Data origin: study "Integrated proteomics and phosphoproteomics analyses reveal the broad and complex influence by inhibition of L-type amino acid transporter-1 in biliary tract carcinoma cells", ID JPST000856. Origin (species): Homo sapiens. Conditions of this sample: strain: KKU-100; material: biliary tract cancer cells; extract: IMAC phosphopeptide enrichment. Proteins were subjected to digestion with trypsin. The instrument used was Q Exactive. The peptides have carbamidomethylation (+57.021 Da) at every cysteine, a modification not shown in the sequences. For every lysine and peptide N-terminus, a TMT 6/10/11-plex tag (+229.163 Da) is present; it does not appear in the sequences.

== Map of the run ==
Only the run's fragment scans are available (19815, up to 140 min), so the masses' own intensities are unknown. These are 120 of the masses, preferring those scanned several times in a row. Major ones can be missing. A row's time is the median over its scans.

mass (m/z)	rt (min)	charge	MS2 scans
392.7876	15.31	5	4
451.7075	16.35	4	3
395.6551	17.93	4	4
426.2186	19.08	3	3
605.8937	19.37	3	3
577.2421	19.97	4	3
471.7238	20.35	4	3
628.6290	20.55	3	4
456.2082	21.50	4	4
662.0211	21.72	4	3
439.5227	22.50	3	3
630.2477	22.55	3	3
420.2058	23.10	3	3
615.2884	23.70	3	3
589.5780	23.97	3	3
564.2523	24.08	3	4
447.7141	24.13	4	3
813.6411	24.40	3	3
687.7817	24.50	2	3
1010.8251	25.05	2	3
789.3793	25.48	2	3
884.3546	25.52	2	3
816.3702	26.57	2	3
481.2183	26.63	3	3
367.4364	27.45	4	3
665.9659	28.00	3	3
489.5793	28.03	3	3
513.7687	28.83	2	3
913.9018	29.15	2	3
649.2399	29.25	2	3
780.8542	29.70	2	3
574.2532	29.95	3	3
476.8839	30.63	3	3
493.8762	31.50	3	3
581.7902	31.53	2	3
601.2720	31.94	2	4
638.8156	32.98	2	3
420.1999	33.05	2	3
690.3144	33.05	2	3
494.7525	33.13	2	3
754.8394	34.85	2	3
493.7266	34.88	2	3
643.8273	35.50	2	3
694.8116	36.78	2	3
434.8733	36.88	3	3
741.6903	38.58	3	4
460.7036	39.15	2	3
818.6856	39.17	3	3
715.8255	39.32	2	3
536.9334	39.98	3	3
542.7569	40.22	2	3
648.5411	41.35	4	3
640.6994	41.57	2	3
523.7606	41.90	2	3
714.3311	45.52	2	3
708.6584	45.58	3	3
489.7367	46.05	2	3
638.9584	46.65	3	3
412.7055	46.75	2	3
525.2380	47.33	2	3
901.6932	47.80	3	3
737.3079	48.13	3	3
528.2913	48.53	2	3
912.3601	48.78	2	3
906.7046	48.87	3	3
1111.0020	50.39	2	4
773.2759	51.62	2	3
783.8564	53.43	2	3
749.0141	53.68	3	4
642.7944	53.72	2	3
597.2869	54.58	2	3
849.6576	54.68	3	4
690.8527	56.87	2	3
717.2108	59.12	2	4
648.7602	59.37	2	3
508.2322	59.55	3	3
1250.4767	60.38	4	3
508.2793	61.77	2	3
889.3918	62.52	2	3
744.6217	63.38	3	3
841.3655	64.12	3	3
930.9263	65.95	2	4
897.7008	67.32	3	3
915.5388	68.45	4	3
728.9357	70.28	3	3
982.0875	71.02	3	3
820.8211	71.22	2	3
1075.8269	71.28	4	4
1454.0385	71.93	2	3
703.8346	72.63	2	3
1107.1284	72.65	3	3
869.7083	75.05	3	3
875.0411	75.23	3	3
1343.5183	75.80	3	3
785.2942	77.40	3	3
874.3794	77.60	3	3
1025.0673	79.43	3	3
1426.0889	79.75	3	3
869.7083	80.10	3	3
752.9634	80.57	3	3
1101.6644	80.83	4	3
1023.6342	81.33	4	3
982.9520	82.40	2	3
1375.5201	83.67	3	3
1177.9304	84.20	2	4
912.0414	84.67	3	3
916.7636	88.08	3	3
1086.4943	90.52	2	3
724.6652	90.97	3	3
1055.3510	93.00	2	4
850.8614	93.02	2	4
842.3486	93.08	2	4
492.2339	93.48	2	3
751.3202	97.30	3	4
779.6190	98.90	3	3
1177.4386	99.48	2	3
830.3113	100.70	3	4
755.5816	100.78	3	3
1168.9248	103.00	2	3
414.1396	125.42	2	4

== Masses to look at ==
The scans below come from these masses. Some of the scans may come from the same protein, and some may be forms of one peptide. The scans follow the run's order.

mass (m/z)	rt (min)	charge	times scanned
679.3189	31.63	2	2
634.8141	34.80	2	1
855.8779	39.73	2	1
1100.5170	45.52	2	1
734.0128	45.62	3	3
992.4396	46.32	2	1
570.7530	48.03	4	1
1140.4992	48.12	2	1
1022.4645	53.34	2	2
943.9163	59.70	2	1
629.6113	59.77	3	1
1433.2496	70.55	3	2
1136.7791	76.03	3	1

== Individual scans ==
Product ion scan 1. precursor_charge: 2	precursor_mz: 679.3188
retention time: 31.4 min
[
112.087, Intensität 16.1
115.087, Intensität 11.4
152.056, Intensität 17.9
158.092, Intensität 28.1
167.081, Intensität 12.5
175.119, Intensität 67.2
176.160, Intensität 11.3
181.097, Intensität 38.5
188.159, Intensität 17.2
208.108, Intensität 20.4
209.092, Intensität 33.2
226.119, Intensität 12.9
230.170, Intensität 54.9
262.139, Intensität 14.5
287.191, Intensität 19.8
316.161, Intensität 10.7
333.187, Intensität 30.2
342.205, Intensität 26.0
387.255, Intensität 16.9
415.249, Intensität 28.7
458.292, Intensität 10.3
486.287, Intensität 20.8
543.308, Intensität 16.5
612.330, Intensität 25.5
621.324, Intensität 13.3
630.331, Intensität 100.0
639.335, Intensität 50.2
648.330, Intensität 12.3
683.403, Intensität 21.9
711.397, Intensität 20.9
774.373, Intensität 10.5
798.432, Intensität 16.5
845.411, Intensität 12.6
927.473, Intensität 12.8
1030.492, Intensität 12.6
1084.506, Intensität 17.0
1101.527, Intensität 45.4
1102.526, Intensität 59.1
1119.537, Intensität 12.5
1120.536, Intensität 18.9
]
Assignments:
mz,ion
112.087,immonium R-NH3
158.092,y1-NH3
175.119,y1
230.170,cleaved tag
287.191,b1
316.161,y3-NH3
333.187,y3
387.255,a2
415.249,b2
458.292,a3
486.287,b3
543.308,b4
612.330,b5-H3PO4
630.331,p-H3PO4 2+
648.330,y6
711.397,b6-H3PO4
774.373,y8-H3PO4
798.432,b7-H3PO4
845.411,y9-H3PO4
927.473,b8-H3PO4
Shortlist: {"GQAGS(+79.97)VSESAR": 0.90, "GQAGSVS(+79.97)ESAR": 0.10}
The fragments leave the site open.
Protein: Frizzled-6 (FZD6, O60353)

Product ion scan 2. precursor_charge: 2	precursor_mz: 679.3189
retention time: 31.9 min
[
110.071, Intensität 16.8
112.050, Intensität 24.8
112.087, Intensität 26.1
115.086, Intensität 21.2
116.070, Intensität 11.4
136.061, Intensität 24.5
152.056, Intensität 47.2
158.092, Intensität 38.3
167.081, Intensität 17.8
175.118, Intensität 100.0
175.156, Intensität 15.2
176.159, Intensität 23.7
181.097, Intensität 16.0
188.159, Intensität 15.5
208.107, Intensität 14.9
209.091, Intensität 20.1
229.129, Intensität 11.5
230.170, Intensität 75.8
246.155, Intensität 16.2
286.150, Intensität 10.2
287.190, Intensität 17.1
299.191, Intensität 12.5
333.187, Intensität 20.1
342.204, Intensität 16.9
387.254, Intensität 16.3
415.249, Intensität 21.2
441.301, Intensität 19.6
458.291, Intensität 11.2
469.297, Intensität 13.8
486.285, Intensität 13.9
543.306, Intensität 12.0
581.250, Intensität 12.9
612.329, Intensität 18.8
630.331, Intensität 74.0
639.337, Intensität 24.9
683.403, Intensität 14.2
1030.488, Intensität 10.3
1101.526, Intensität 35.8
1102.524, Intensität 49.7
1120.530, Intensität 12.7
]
Same precursor as scan 1. A modification may sit on another residue here, which would move the fragments between the two sites. The peaks in common include that scan's b1, b2, b3, b4, y1 and y3.
Assignments:
mz,ion
112.087,immonium R-NH3
158.092,y1-NH3
175.118,y1
229.129,y2-NH3
230.170,cleaved tag
246.155,y2
287.190,b1
333.187,y3
387.254,a2
415.249,b2
458.291,a3
486.285,b3
543.306,b4
612.329,b5-H2O
Shortlist: {"GQAGSVS(+79.97)ESAR": 0.50, "GQAGS(+79.97)VSESAR": 0.45}
The fragments leave the site open.
Protein: Frizzled-6 (FZD6, O60353)

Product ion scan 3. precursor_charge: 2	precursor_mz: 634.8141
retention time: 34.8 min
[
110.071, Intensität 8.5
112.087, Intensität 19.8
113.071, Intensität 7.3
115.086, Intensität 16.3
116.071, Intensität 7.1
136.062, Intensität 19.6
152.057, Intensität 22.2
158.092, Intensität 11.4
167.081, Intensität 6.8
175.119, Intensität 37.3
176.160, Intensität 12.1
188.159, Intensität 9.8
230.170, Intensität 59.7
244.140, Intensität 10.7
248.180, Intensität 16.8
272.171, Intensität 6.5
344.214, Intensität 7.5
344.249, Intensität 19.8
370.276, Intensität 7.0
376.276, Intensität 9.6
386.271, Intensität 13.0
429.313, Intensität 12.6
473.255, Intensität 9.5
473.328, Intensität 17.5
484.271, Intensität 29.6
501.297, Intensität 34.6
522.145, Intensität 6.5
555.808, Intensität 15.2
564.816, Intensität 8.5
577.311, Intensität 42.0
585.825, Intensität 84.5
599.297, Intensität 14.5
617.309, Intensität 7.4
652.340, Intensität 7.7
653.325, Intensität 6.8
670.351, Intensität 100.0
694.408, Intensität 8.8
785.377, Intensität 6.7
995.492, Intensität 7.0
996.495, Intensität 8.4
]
Assignments:
mz,ion
112.087,immonium R-NH3
158.092,y1-NH3
175.119,y1
230.170,cleaved tag
244.140,y2-H3PO4
386.271,b1
484.271,b2-NH3
501.297,b2
585.825,p-H3PO4 2+
670.351,y6-H3PO4
694.408,b4-NH3
785.377,y7-H3PO4
Shortlist: {"RDPISES(+79.97)R": 0.95, "RDPIS(+79.97)ESR": 0.05}
The fragments leave the site open.
Protein: Frizzled-6 (FZD6, O60353)

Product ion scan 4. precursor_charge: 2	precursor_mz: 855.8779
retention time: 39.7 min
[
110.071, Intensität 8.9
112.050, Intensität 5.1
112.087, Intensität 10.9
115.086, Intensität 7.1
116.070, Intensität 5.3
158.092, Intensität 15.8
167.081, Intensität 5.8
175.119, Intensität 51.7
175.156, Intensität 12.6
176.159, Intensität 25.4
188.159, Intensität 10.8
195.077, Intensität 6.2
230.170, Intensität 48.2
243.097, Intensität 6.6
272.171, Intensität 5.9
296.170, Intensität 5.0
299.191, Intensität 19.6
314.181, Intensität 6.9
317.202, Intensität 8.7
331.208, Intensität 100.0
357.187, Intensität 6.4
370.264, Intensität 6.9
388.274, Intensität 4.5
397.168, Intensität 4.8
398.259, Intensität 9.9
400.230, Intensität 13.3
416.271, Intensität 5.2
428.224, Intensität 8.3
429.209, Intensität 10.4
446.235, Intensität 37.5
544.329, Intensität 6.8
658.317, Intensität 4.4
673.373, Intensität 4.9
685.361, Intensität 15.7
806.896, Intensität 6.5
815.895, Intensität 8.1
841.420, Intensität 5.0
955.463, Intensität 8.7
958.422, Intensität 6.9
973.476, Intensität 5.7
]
Assignments:
mz,ion
112.087,immonium R-NH3
158.092,y1-NH3
175.119,y1
230.170,cleaved tag
314.181,y3-NH3
331.208,y3
397.168,b1
398.259,b2-H3PO4
428.224,y4-H2O
429.209,y4-NH3
446.235,y4
658.317,y6
806.896,p-H3PO4 2+
841.420,b6-H3PO4
955.463,b7-H3PO4
958.422,y9
Shortlist: {"S(+79.97)VQEGENPDDGVR": 0.99}
Protein: RNA-binding protein 34 (RBM34, P42696)

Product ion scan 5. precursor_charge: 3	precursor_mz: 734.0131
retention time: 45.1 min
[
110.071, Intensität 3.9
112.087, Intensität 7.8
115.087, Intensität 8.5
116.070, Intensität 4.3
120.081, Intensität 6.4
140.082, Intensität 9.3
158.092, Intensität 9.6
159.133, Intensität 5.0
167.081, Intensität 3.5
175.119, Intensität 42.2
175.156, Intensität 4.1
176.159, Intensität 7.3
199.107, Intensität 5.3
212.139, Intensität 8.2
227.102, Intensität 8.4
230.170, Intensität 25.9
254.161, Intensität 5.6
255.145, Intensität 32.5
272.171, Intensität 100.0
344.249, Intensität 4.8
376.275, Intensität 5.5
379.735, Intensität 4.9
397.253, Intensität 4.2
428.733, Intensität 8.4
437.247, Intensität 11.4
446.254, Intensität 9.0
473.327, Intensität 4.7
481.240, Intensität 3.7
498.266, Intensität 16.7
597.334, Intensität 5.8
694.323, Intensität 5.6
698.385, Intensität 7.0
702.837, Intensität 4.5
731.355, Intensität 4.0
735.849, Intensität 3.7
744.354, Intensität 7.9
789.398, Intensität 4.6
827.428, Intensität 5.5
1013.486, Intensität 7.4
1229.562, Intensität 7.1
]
Assignments:
mz,ion
112.087,immonium R-NH3
120.081,immonium F
158.092,y1-NH3
175.119,y1
199.107,int PE-CO
227.102,int PE
230.170,cleaved tag
254.161,y2-H2O
255.145,y2-NH3
272.171,y2
379.735,b4-H3PO4 2+
437.247,b5-H3PO4 2+
481.240,y4-NH3
498.266,y4
597.334,y5
698.385,y6
702.837,b10-H3PO4 2+
827.428,y7
1013.486,y9
1229.562,y11
Shortlist: {"RRFS(+79.97)DSEGEETVPEPR": 0.98}
Protein: Battenin (CLN3, Q13286)

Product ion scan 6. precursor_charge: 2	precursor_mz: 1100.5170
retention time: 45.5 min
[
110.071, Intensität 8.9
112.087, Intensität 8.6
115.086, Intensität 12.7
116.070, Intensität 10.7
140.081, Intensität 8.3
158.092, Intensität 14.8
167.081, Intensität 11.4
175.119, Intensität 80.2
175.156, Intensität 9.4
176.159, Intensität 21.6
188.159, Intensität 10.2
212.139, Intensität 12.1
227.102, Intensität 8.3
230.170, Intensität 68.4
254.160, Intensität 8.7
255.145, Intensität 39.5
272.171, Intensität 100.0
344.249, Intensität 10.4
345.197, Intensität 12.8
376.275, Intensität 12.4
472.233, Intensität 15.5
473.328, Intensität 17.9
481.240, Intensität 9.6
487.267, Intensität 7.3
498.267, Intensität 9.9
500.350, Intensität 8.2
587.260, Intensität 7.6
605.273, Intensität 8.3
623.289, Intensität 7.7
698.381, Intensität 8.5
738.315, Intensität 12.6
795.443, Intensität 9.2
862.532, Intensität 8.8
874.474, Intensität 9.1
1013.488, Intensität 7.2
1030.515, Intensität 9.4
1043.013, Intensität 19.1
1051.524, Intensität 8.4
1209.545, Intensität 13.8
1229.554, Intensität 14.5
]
Assignments:
mz,ion
112.087,immonium R-NH3
158.092,y1-NH3
175.119,y1
227.102,int PE
230.170,cleaved tag
254.160,y2-H2O
255.145,y2-NH3
272.171,y2
481.240,y4-NH3
498.267,y4
698.381,y6
874.474,b5-NH3
1013.488,y9
1051.524,p-H3PO4 2+
Shortlist: {"RRFSDS(+79.97)EGEETVPEPR": 0.45, "RRFS(+79.97)DSEGEETVPEPR": 0.45}
The fragments leave the site open.
Protein: Battenin (CLN3, Q13286)

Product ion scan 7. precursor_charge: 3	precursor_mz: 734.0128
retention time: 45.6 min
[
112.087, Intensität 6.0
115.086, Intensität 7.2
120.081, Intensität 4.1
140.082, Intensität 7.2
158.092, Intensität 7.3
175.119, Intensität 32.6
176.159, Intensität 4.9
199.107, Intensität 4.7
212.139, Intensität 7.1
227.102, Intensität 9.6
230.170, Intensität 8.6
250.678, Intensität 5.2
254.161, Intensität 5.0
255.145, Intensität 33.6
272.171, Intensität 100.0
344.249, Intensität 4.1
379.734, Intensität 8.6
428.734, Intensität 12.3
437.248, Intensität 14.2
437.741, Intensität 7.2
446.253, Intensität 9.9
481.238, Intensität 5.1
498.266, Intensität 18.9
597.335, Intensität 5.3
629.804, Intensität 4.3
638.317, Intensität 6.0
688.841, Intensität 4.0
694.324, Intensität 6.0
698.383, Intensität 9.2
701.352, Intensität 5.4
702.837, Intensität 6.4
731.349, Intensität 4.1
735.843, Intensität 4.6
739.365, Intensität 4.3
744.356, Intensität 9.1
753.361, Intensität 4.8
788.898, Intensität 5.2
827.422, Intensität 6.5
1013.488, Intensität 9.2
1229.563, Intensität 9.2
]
The same precursor as scan 5. The peaks in common include that scan's y1, y2, y4, y5, y6, y7, y9 and y11.
Assignments:
mz,ion
112.087,immonium R-NH3
120.081,immonium F
158.092,y1-NH3
175.119,y1
199.107,int PE-CO
227.102,int PE
230.170,cleaved tag
254.161,y2-H2O
255.145,y2-NH3
272.171,y2
379.734,b4-H3PO4 2+
437.248,b5-H3PO4 2+
481.238,y4-NH3
498.266,y4
597.335,y5
638.317,b9-H3PO4 2+
698.383,y6
701.352,p-H3PO4 3+
702.837,b10-H3PO4 2+
753.361,b11-H3PO4 2+
827.422,y7
1013.488,y9
1229.563,y11
Shortlist: {"RRFS(+79.97)DSEGEETVPEPR": 0.99}
Protein: Battenin (CLN3, Q13286)

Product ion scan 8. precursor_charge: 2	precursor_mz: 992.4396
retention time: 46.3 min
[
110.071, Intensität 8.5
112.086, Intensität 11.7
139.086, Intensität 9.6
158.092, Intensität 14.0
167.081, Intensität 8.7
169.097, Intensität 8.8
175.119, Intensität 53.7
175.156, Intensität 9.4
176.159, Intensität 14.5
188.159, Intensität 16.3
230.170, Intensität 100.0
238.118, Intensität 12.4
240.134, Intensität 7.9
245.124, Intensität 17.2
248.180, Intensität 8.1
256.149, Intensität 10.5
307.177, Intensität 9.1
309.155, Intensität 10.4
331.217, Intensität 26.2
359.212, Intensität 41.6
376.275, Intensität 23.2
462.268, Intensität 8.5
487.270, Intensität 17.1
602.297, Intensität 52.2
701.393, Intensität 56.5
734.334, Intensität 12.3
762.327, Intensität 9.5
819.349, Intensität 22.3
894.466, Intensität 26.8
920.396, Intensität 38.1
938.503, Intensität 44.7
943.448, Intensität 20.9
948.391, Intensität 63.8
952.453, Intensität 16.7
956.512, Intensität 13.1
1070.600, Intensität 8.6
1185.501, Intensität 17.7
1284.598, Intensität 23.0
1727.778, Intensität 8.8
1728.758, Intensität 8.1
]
Assignments:
mz,ion
112.086,immonium R-NH3
158.092,y1-NH3
169.097,int PA
175.119,y1
230.170,cleaved tag
240.134,int PAA
245.124,y2-NH3
331.217,a1
359.212,b1
462.268,y4
487.270,b2
602.297,b3
701.393,y7
734.334,a4
762.327,b4
819.349,b5
920.396,a6
938.503,y10-H3PO4
943.448,p-H3PO4 2+
948.391,b6
1185.501,b9-H3PO4
1284.598,y13-H3PO4
Shortlist: {"EQDCGEPAS(+79.97)PAASISR": 0.99}
Protein: Frizzled-6 (FZD6, O60353)

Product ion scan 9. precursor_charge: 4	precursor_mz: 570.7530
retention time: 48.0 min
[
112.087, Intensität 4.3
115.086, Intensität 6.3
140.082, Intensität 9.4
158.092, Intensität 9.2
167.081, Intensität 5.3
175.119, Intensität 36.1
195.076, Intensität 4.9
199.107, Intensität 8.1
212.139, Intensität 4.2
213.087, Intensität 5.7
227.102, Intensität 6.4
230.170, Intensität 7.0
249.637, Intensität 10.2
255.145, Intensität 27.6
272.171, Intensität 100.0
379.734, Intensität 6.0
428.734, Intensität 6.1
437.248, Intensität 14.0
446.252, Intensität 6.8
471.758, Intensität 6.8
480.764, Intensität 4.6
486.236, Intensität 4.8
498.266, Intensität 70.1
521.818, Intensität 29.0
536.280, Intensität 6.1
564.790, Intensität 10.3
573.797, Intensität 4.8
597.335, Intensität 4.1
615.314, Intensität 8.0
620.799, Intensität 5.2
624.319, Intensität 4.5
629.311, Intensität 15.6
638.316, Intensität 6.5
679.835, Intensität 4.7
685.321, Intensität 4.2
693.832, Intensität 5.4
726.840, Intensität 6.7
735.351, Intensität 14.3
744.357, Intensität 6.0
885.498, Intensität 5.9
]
Relative to scan 5, the neutral mass is about 79.97 Da heavier. Shared peaks include scan 5's y1, y2, y4 and y5.
Assignments:
mz,ion
112.087,immonium R-NH3
158.092,y1-NH3
175.119,y1
199.107,int PE-CO
227.102,int PE
230.170,cleaved tag
249.637,y4 2+
255.145,y2-NH3
272.171,y2
379.734,b4-H3PO4 2+
437.248,b5-H3PO4 2+
480.764,b6-H3PO4 2+
486.236,b5 2+
498.266,y4
573.797,b8-H3PO4 2+
597.335,y5
638.316,b9-H3PO4 2+
Shortlist: {"RRFS(+79.97)DSEGEET(+79.97)VPEPR": 0.98}
Protein: Battenin (CLN3, Q13286)

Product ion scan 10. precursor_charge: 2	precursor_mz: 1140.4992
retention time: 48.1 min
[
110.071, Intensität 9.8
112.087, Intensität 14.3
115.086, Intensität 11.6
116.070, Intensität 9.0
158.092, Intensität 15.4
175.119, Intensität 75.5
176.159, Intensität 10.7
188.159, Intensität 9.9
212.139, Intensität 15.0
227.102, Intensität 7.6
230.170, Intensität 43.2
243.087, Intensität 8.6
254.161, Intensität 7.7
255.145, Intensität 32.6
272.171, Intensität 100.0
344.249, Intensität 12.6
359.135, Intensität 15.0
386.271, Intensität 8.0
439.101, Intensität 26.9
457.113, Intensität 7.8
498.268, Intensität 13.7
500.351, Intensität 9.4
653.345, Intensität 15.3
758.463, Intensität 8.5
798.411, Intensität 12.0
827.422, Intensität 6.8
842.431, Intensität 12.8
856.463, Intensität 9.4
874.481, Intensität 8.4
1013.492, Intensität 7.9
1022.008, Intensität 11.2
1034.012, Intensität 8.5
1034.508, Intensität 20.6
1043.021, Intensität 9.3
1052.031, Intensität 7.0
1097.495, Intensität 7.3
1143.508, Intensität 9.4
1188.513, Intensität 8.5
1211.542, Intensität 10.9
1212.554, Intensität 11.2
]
The same neutral mass as scan 9, at another charge and at about the same time. A modification may sit on another residue here, which would move the fragments between the two sites. Shared peaks include scan 9's y1, y2 and y4.
Assignments:
mz,ion
112.087,immonium R-NH3
158.092,y1-NH3
175.119,y1
227.102,int PE
230.170,cleaved tag
254.161,y2-H2O
255.145,y2-NH3
272.171,y2
386.271,b1
498.268,y4
758.463,b4-H3PO4
827.422,y7
1013.492,y9
1211.542,y11-H3PO4
1212.554,y11-H3PO4 M+1
Shortlist: {"RRFS(+79.97)DS(+79.97)EGEETVPEPR": 0.98}
Protein: Battenin (CLN3, Q13286)

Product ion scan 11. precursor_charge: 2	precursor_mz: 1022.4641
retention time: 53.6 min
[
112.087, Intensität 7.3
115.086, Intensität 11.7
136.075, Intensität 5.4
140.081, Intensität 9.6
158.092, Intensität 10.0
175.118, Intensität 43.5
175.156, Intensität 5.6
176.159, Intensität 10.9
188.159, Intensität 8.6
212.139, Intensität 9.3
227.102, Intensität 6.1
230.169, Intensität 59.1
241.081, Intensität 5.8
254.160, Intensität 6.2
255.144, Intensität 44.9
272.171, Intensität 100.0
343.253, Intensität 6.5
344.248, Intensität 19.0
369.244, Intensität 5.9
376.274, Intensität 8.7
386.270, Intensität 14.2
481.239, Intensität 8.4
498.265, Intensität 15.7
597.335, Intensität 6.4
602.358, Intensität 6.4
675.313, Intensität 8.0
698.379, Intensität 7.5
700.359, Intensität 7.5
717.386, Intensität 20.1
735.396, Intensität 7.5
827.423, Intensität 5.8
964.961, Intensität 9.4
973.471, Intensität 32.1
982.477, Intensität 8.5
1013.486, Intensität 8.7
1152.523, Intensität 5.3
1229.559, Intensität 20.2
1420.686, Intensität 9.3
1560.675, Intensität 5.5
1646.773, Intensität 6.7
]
Relative to scan 7, the neutral mass is about 156.10 Da lighter. Shared peaks include that scan's y1, y2, y4, y5, y6, y7, y9 and y11.
Assignments:
mz,ion
112.087,immonium R-NH3
158.092,y1-NH3
175.118,y1
227.102,int PE
230.169,cleaved tag
254.160,y2-H2O
255.144,y2-NH3
272.171,y2
386.270,b1
481.239,y4-NH3
498.265,y4
597.335,y5
602.358,b3-H3PO4
675.313,b10-H3PO4 2+
698.379,y6
717.386,b4-H3PO4
827.423,y7
973.471,p-H3PO4 2+
1013.486,y9
1229.559,y11
1560.675,y14-H3PO4
Shortlist: {"RFS(+79.97)DSEGEETVPEPR": 0.98}
Protein: Battenin (CLN3, Q13286)

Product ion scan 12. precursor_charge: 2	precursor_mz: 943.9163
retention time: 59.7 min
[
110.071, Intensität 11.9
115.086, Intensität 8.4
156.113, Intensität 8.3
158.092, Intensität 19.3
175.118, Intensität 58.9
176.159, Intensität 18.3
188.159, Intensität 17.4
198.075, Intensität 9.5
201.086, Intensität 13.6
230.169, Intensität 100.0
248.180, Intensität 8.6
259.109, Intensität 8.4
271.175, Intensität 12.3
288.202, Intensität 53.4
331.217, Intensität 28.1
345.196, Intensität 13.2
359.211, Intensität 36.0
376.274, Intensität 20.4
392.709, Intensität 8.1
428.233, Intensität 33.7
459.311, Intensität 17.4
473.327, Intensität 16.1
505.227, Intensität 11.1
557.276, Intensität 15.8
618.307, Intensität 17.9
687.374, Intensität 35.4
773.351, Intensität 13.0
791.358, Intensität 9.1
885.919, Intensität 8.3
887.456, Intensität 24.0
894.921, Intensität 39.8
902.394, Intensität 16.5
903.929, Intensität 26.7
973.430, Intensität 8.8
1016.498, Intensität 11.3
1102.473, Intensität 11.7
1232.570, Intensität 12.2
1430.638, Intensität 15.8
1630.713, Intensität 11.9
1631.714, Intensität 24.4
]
Assignments:
mz,ion
158.092,y1-NH3
175.118,y1
201.086,int EA
230.169,cleaved tag
271.175,y2-NH3
288.202,y2
331.217,a1
359.211,b1
428.233,b2-H3PO4
557.276,b3-H3PO4
687.374,y7
773.351,b5-H3PO4
887.456,y9
894.921,p-H3PO4 2+
902.394,b6-H3PO4
973.430,b7-H3PO4
1016.498,y10
1102.473,b8-H3PO4
1232.570,y12
1430.638,y14-H3PO4
Shortlist: {"ES(+79.97)ESEEAEAGAAELR": 0.98}
Protein: Zinc finger protein 579 (ZNF579, Q8NAF0)

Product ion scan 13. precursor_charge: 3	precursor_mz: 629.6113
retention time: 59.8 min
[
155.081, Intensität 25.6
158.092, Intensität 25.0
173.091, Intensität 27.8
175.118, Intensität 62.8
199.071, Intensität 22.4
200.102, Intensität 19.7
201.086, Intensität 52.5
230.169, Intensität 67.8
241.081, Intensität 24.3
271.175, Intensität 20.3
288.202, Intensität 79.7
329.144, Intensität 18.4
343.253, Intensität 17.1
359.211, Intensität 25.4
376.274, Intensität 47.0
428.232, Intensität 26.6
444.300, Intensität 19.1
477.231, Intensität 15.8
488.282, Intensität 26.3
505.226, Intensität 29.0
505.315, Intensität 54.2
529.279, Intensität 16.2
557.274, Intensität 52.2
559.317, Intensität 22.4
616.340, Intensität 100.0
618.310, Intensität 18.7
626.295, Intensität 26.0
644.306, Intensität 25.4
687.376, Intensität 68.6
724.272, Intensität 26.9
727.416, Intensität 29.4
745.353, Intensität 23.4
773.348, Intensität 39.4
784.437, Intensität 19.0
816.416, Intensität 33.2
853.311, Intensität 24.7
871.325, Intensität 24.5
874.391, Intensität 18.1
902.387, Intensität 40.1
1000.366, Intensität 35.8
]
The same neutral mass as scan 12, in a different charge state and at about the same time. Shared peaks include scan 12's b1, y1, y2 and y7.
Assignments:
mz,ion
158.092,y1-NH3
173.091,int EA-CO
175.118,y1
200.102,int AGA
201.086,int EA
230.169,cleaved tag
271.175,y2-NH3
288.202,y2
329.144,int AEAG
359.211,b1
428.232,b2-H3PO4
488.282,y4
557.274,b3-H3PO4
559.317,y5
616.340,y6
644.306,b4-H3PO4
687.376,y7
724.272,b4-H2O
773.348,b5-H3PO4
816.416,y8
853.311,b5-H2O
871.325,b5
902.387,b6-H3PO4
1000.366,b6
Shortlist: {"ES(+79.97)ESEEAEAGAAELR": 0.99}
Protein: Zinc finger protein 579 (ZNF579, Q8NAF0)

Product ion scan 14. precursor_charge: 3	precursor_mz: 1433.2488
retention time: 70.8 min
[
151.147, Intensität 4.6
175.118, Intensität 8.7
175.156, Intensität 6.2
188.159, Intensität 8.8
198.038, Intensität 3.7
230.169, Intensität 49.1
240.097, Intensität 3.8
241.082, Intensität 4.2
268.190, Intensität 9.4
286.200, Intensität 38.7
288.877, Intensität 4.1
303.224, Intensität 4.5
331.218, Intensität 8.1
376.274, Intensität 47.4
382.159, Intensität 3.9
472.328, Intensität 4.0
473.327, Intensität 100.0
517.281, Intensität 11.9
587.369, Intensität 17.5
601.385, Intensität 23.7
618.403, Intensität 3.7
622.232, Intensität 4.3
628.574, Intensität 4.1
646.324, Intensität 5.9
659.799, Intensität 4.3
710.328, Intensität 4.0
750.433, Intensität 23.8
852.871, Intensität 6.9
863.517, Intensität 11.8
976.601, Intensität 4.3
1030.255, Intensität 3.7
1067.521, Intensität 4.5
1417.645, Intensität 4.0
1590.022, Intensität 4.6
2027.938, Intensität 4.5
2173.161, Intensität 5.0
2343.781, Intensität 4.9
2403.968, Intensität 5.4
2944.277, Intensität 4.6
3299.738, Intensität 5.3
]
Assignments:
mz,ion
230.169,cleaved tag
303.224,a1
331.218,b1
376.274,y1
473.327,y2
517.281,b3
587.369,y3
646.324,b4
659.799,b9 2+
750.433,y4
852.871,b12 2+
863.517,y5
976.601,y6
Shortlist: {"TGEEREEEEEEQIS(+79.97)ES(+79.97)ES(+79.97)EDEENEIIYNPK": 0.70}
Protein: Splicing factor 3A subunit 3 (SF3A3, Q12874), if the peptide is right

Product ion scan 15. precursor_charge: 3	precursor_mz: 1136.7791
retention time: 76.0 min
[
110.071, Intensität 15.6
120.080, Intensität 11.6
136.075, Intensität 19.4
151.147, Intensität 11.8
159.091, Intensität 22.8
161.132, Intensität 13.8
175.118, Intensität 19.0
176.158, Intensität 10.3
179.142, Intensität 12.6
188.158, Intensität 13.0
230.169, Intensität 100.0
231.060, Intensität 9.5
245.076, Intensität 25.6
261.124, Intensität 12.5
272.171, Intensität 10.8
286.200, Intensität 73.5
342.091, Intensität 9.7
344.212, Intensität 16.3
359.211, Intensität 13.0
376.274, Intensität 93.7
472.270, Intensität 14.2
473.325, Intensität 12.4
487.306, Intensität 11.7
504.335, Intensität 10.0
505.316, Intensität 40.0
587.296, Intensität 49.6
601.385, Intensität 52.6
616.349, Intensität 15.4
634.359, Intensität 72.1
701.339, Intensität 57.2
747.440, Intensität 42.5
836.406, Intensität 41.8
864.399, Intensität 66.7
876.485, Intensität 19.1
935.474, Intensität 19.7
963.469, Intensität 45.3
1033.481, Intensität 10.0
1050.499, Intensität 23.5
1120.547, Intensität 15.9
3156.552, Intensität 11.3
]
Assignments:
mz,ion
136.075,immonium Y
159.091,immonium W
230.169,cleaved tag
231.060,int DD
245.076,int ED
344.212,b1
376.274,y1
472.270,b2
487.306,y2-H2O
505.316,y2
587.296,b3
616.349,y3-H2O
634.359,y3
701.339,b4
747.440,y4
836.406,a5
864.399,b5
876.485,y5
935.474,a6
963.469,b6
1033.481,b7-NH3
1050.499,b7
1120.547,y7
Shortlist: {"NQDNYVSWS(+79.97)DS(+79.97)EDDDEDEEIEEK": 0.98}
Protein: Endoribonuclease Dicer (DICER1, Q9UPY3)

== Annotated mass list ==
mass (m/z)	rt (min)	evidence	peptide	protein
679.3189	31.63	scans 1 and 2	GQAGS(+79.97)VSESAR (site uncertain)	FZD6
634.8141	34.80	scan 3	RDPISES(+79.97)R (site uncertain)	FZD6
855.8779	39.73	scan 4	S(+79.97)VQEGENPDDGVR	RBM34
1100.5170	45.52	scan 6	RRFSDS(+79.97)EGEETVPEPR (site uncertain)	CLN3
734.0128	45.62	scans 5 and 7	RRFS(+79.97)DSEGEETVPEPR	CLN3
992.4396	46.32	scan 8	EQDCGEPAS(+79.97)PAASISR	FZD6
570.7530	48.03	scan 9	RRFS(+79.97)DSEGEET(+79.97)VPEPR	CLN3
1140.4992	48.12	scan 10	RRFS(+79.97)DS(+79.97)EGEETVPEPR	CLN3
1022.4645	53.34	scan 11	RFS(+79.97)DSEGEETVPEPR	CLN3
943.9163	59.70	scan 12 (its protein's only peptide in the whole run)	ES(+79.97)ESEEAEAGAAELR	ZNF579 (rests on one peptide)
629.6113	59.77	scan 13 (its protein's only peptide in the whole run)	ES(+79.97)ESEEAEAGAAELR	ZNF579 (rests on one peptide)
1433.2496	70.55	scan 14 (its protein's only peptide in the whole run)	TGEEREEEEEEQIS(+79.97)ES(+79.97)ES(+79.97)EDEENEIIYNPK (uncertain)	SF3A3, if the peptide is right (rests on one peptide)
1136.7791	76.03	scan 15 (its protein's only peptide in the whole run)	NQDNYVSWS(+79.97)DS(+79.97)EDDDEDEEIEEK	DICER1 (rests on one peptide)

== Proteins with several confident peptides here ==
- Scans 1, 2, 3 and 8: 3 peptides of Frizzled-6 (FZD6, O60353). These scans cover residues 513-520, 612-627 and 637-647 of its 706 residues.
- Scans 5, 6, 7, 9, 10 and 11: 2 peptides of Battenin (CLN3, Q13286). These scans cover residues 9-24 of its 438 residues.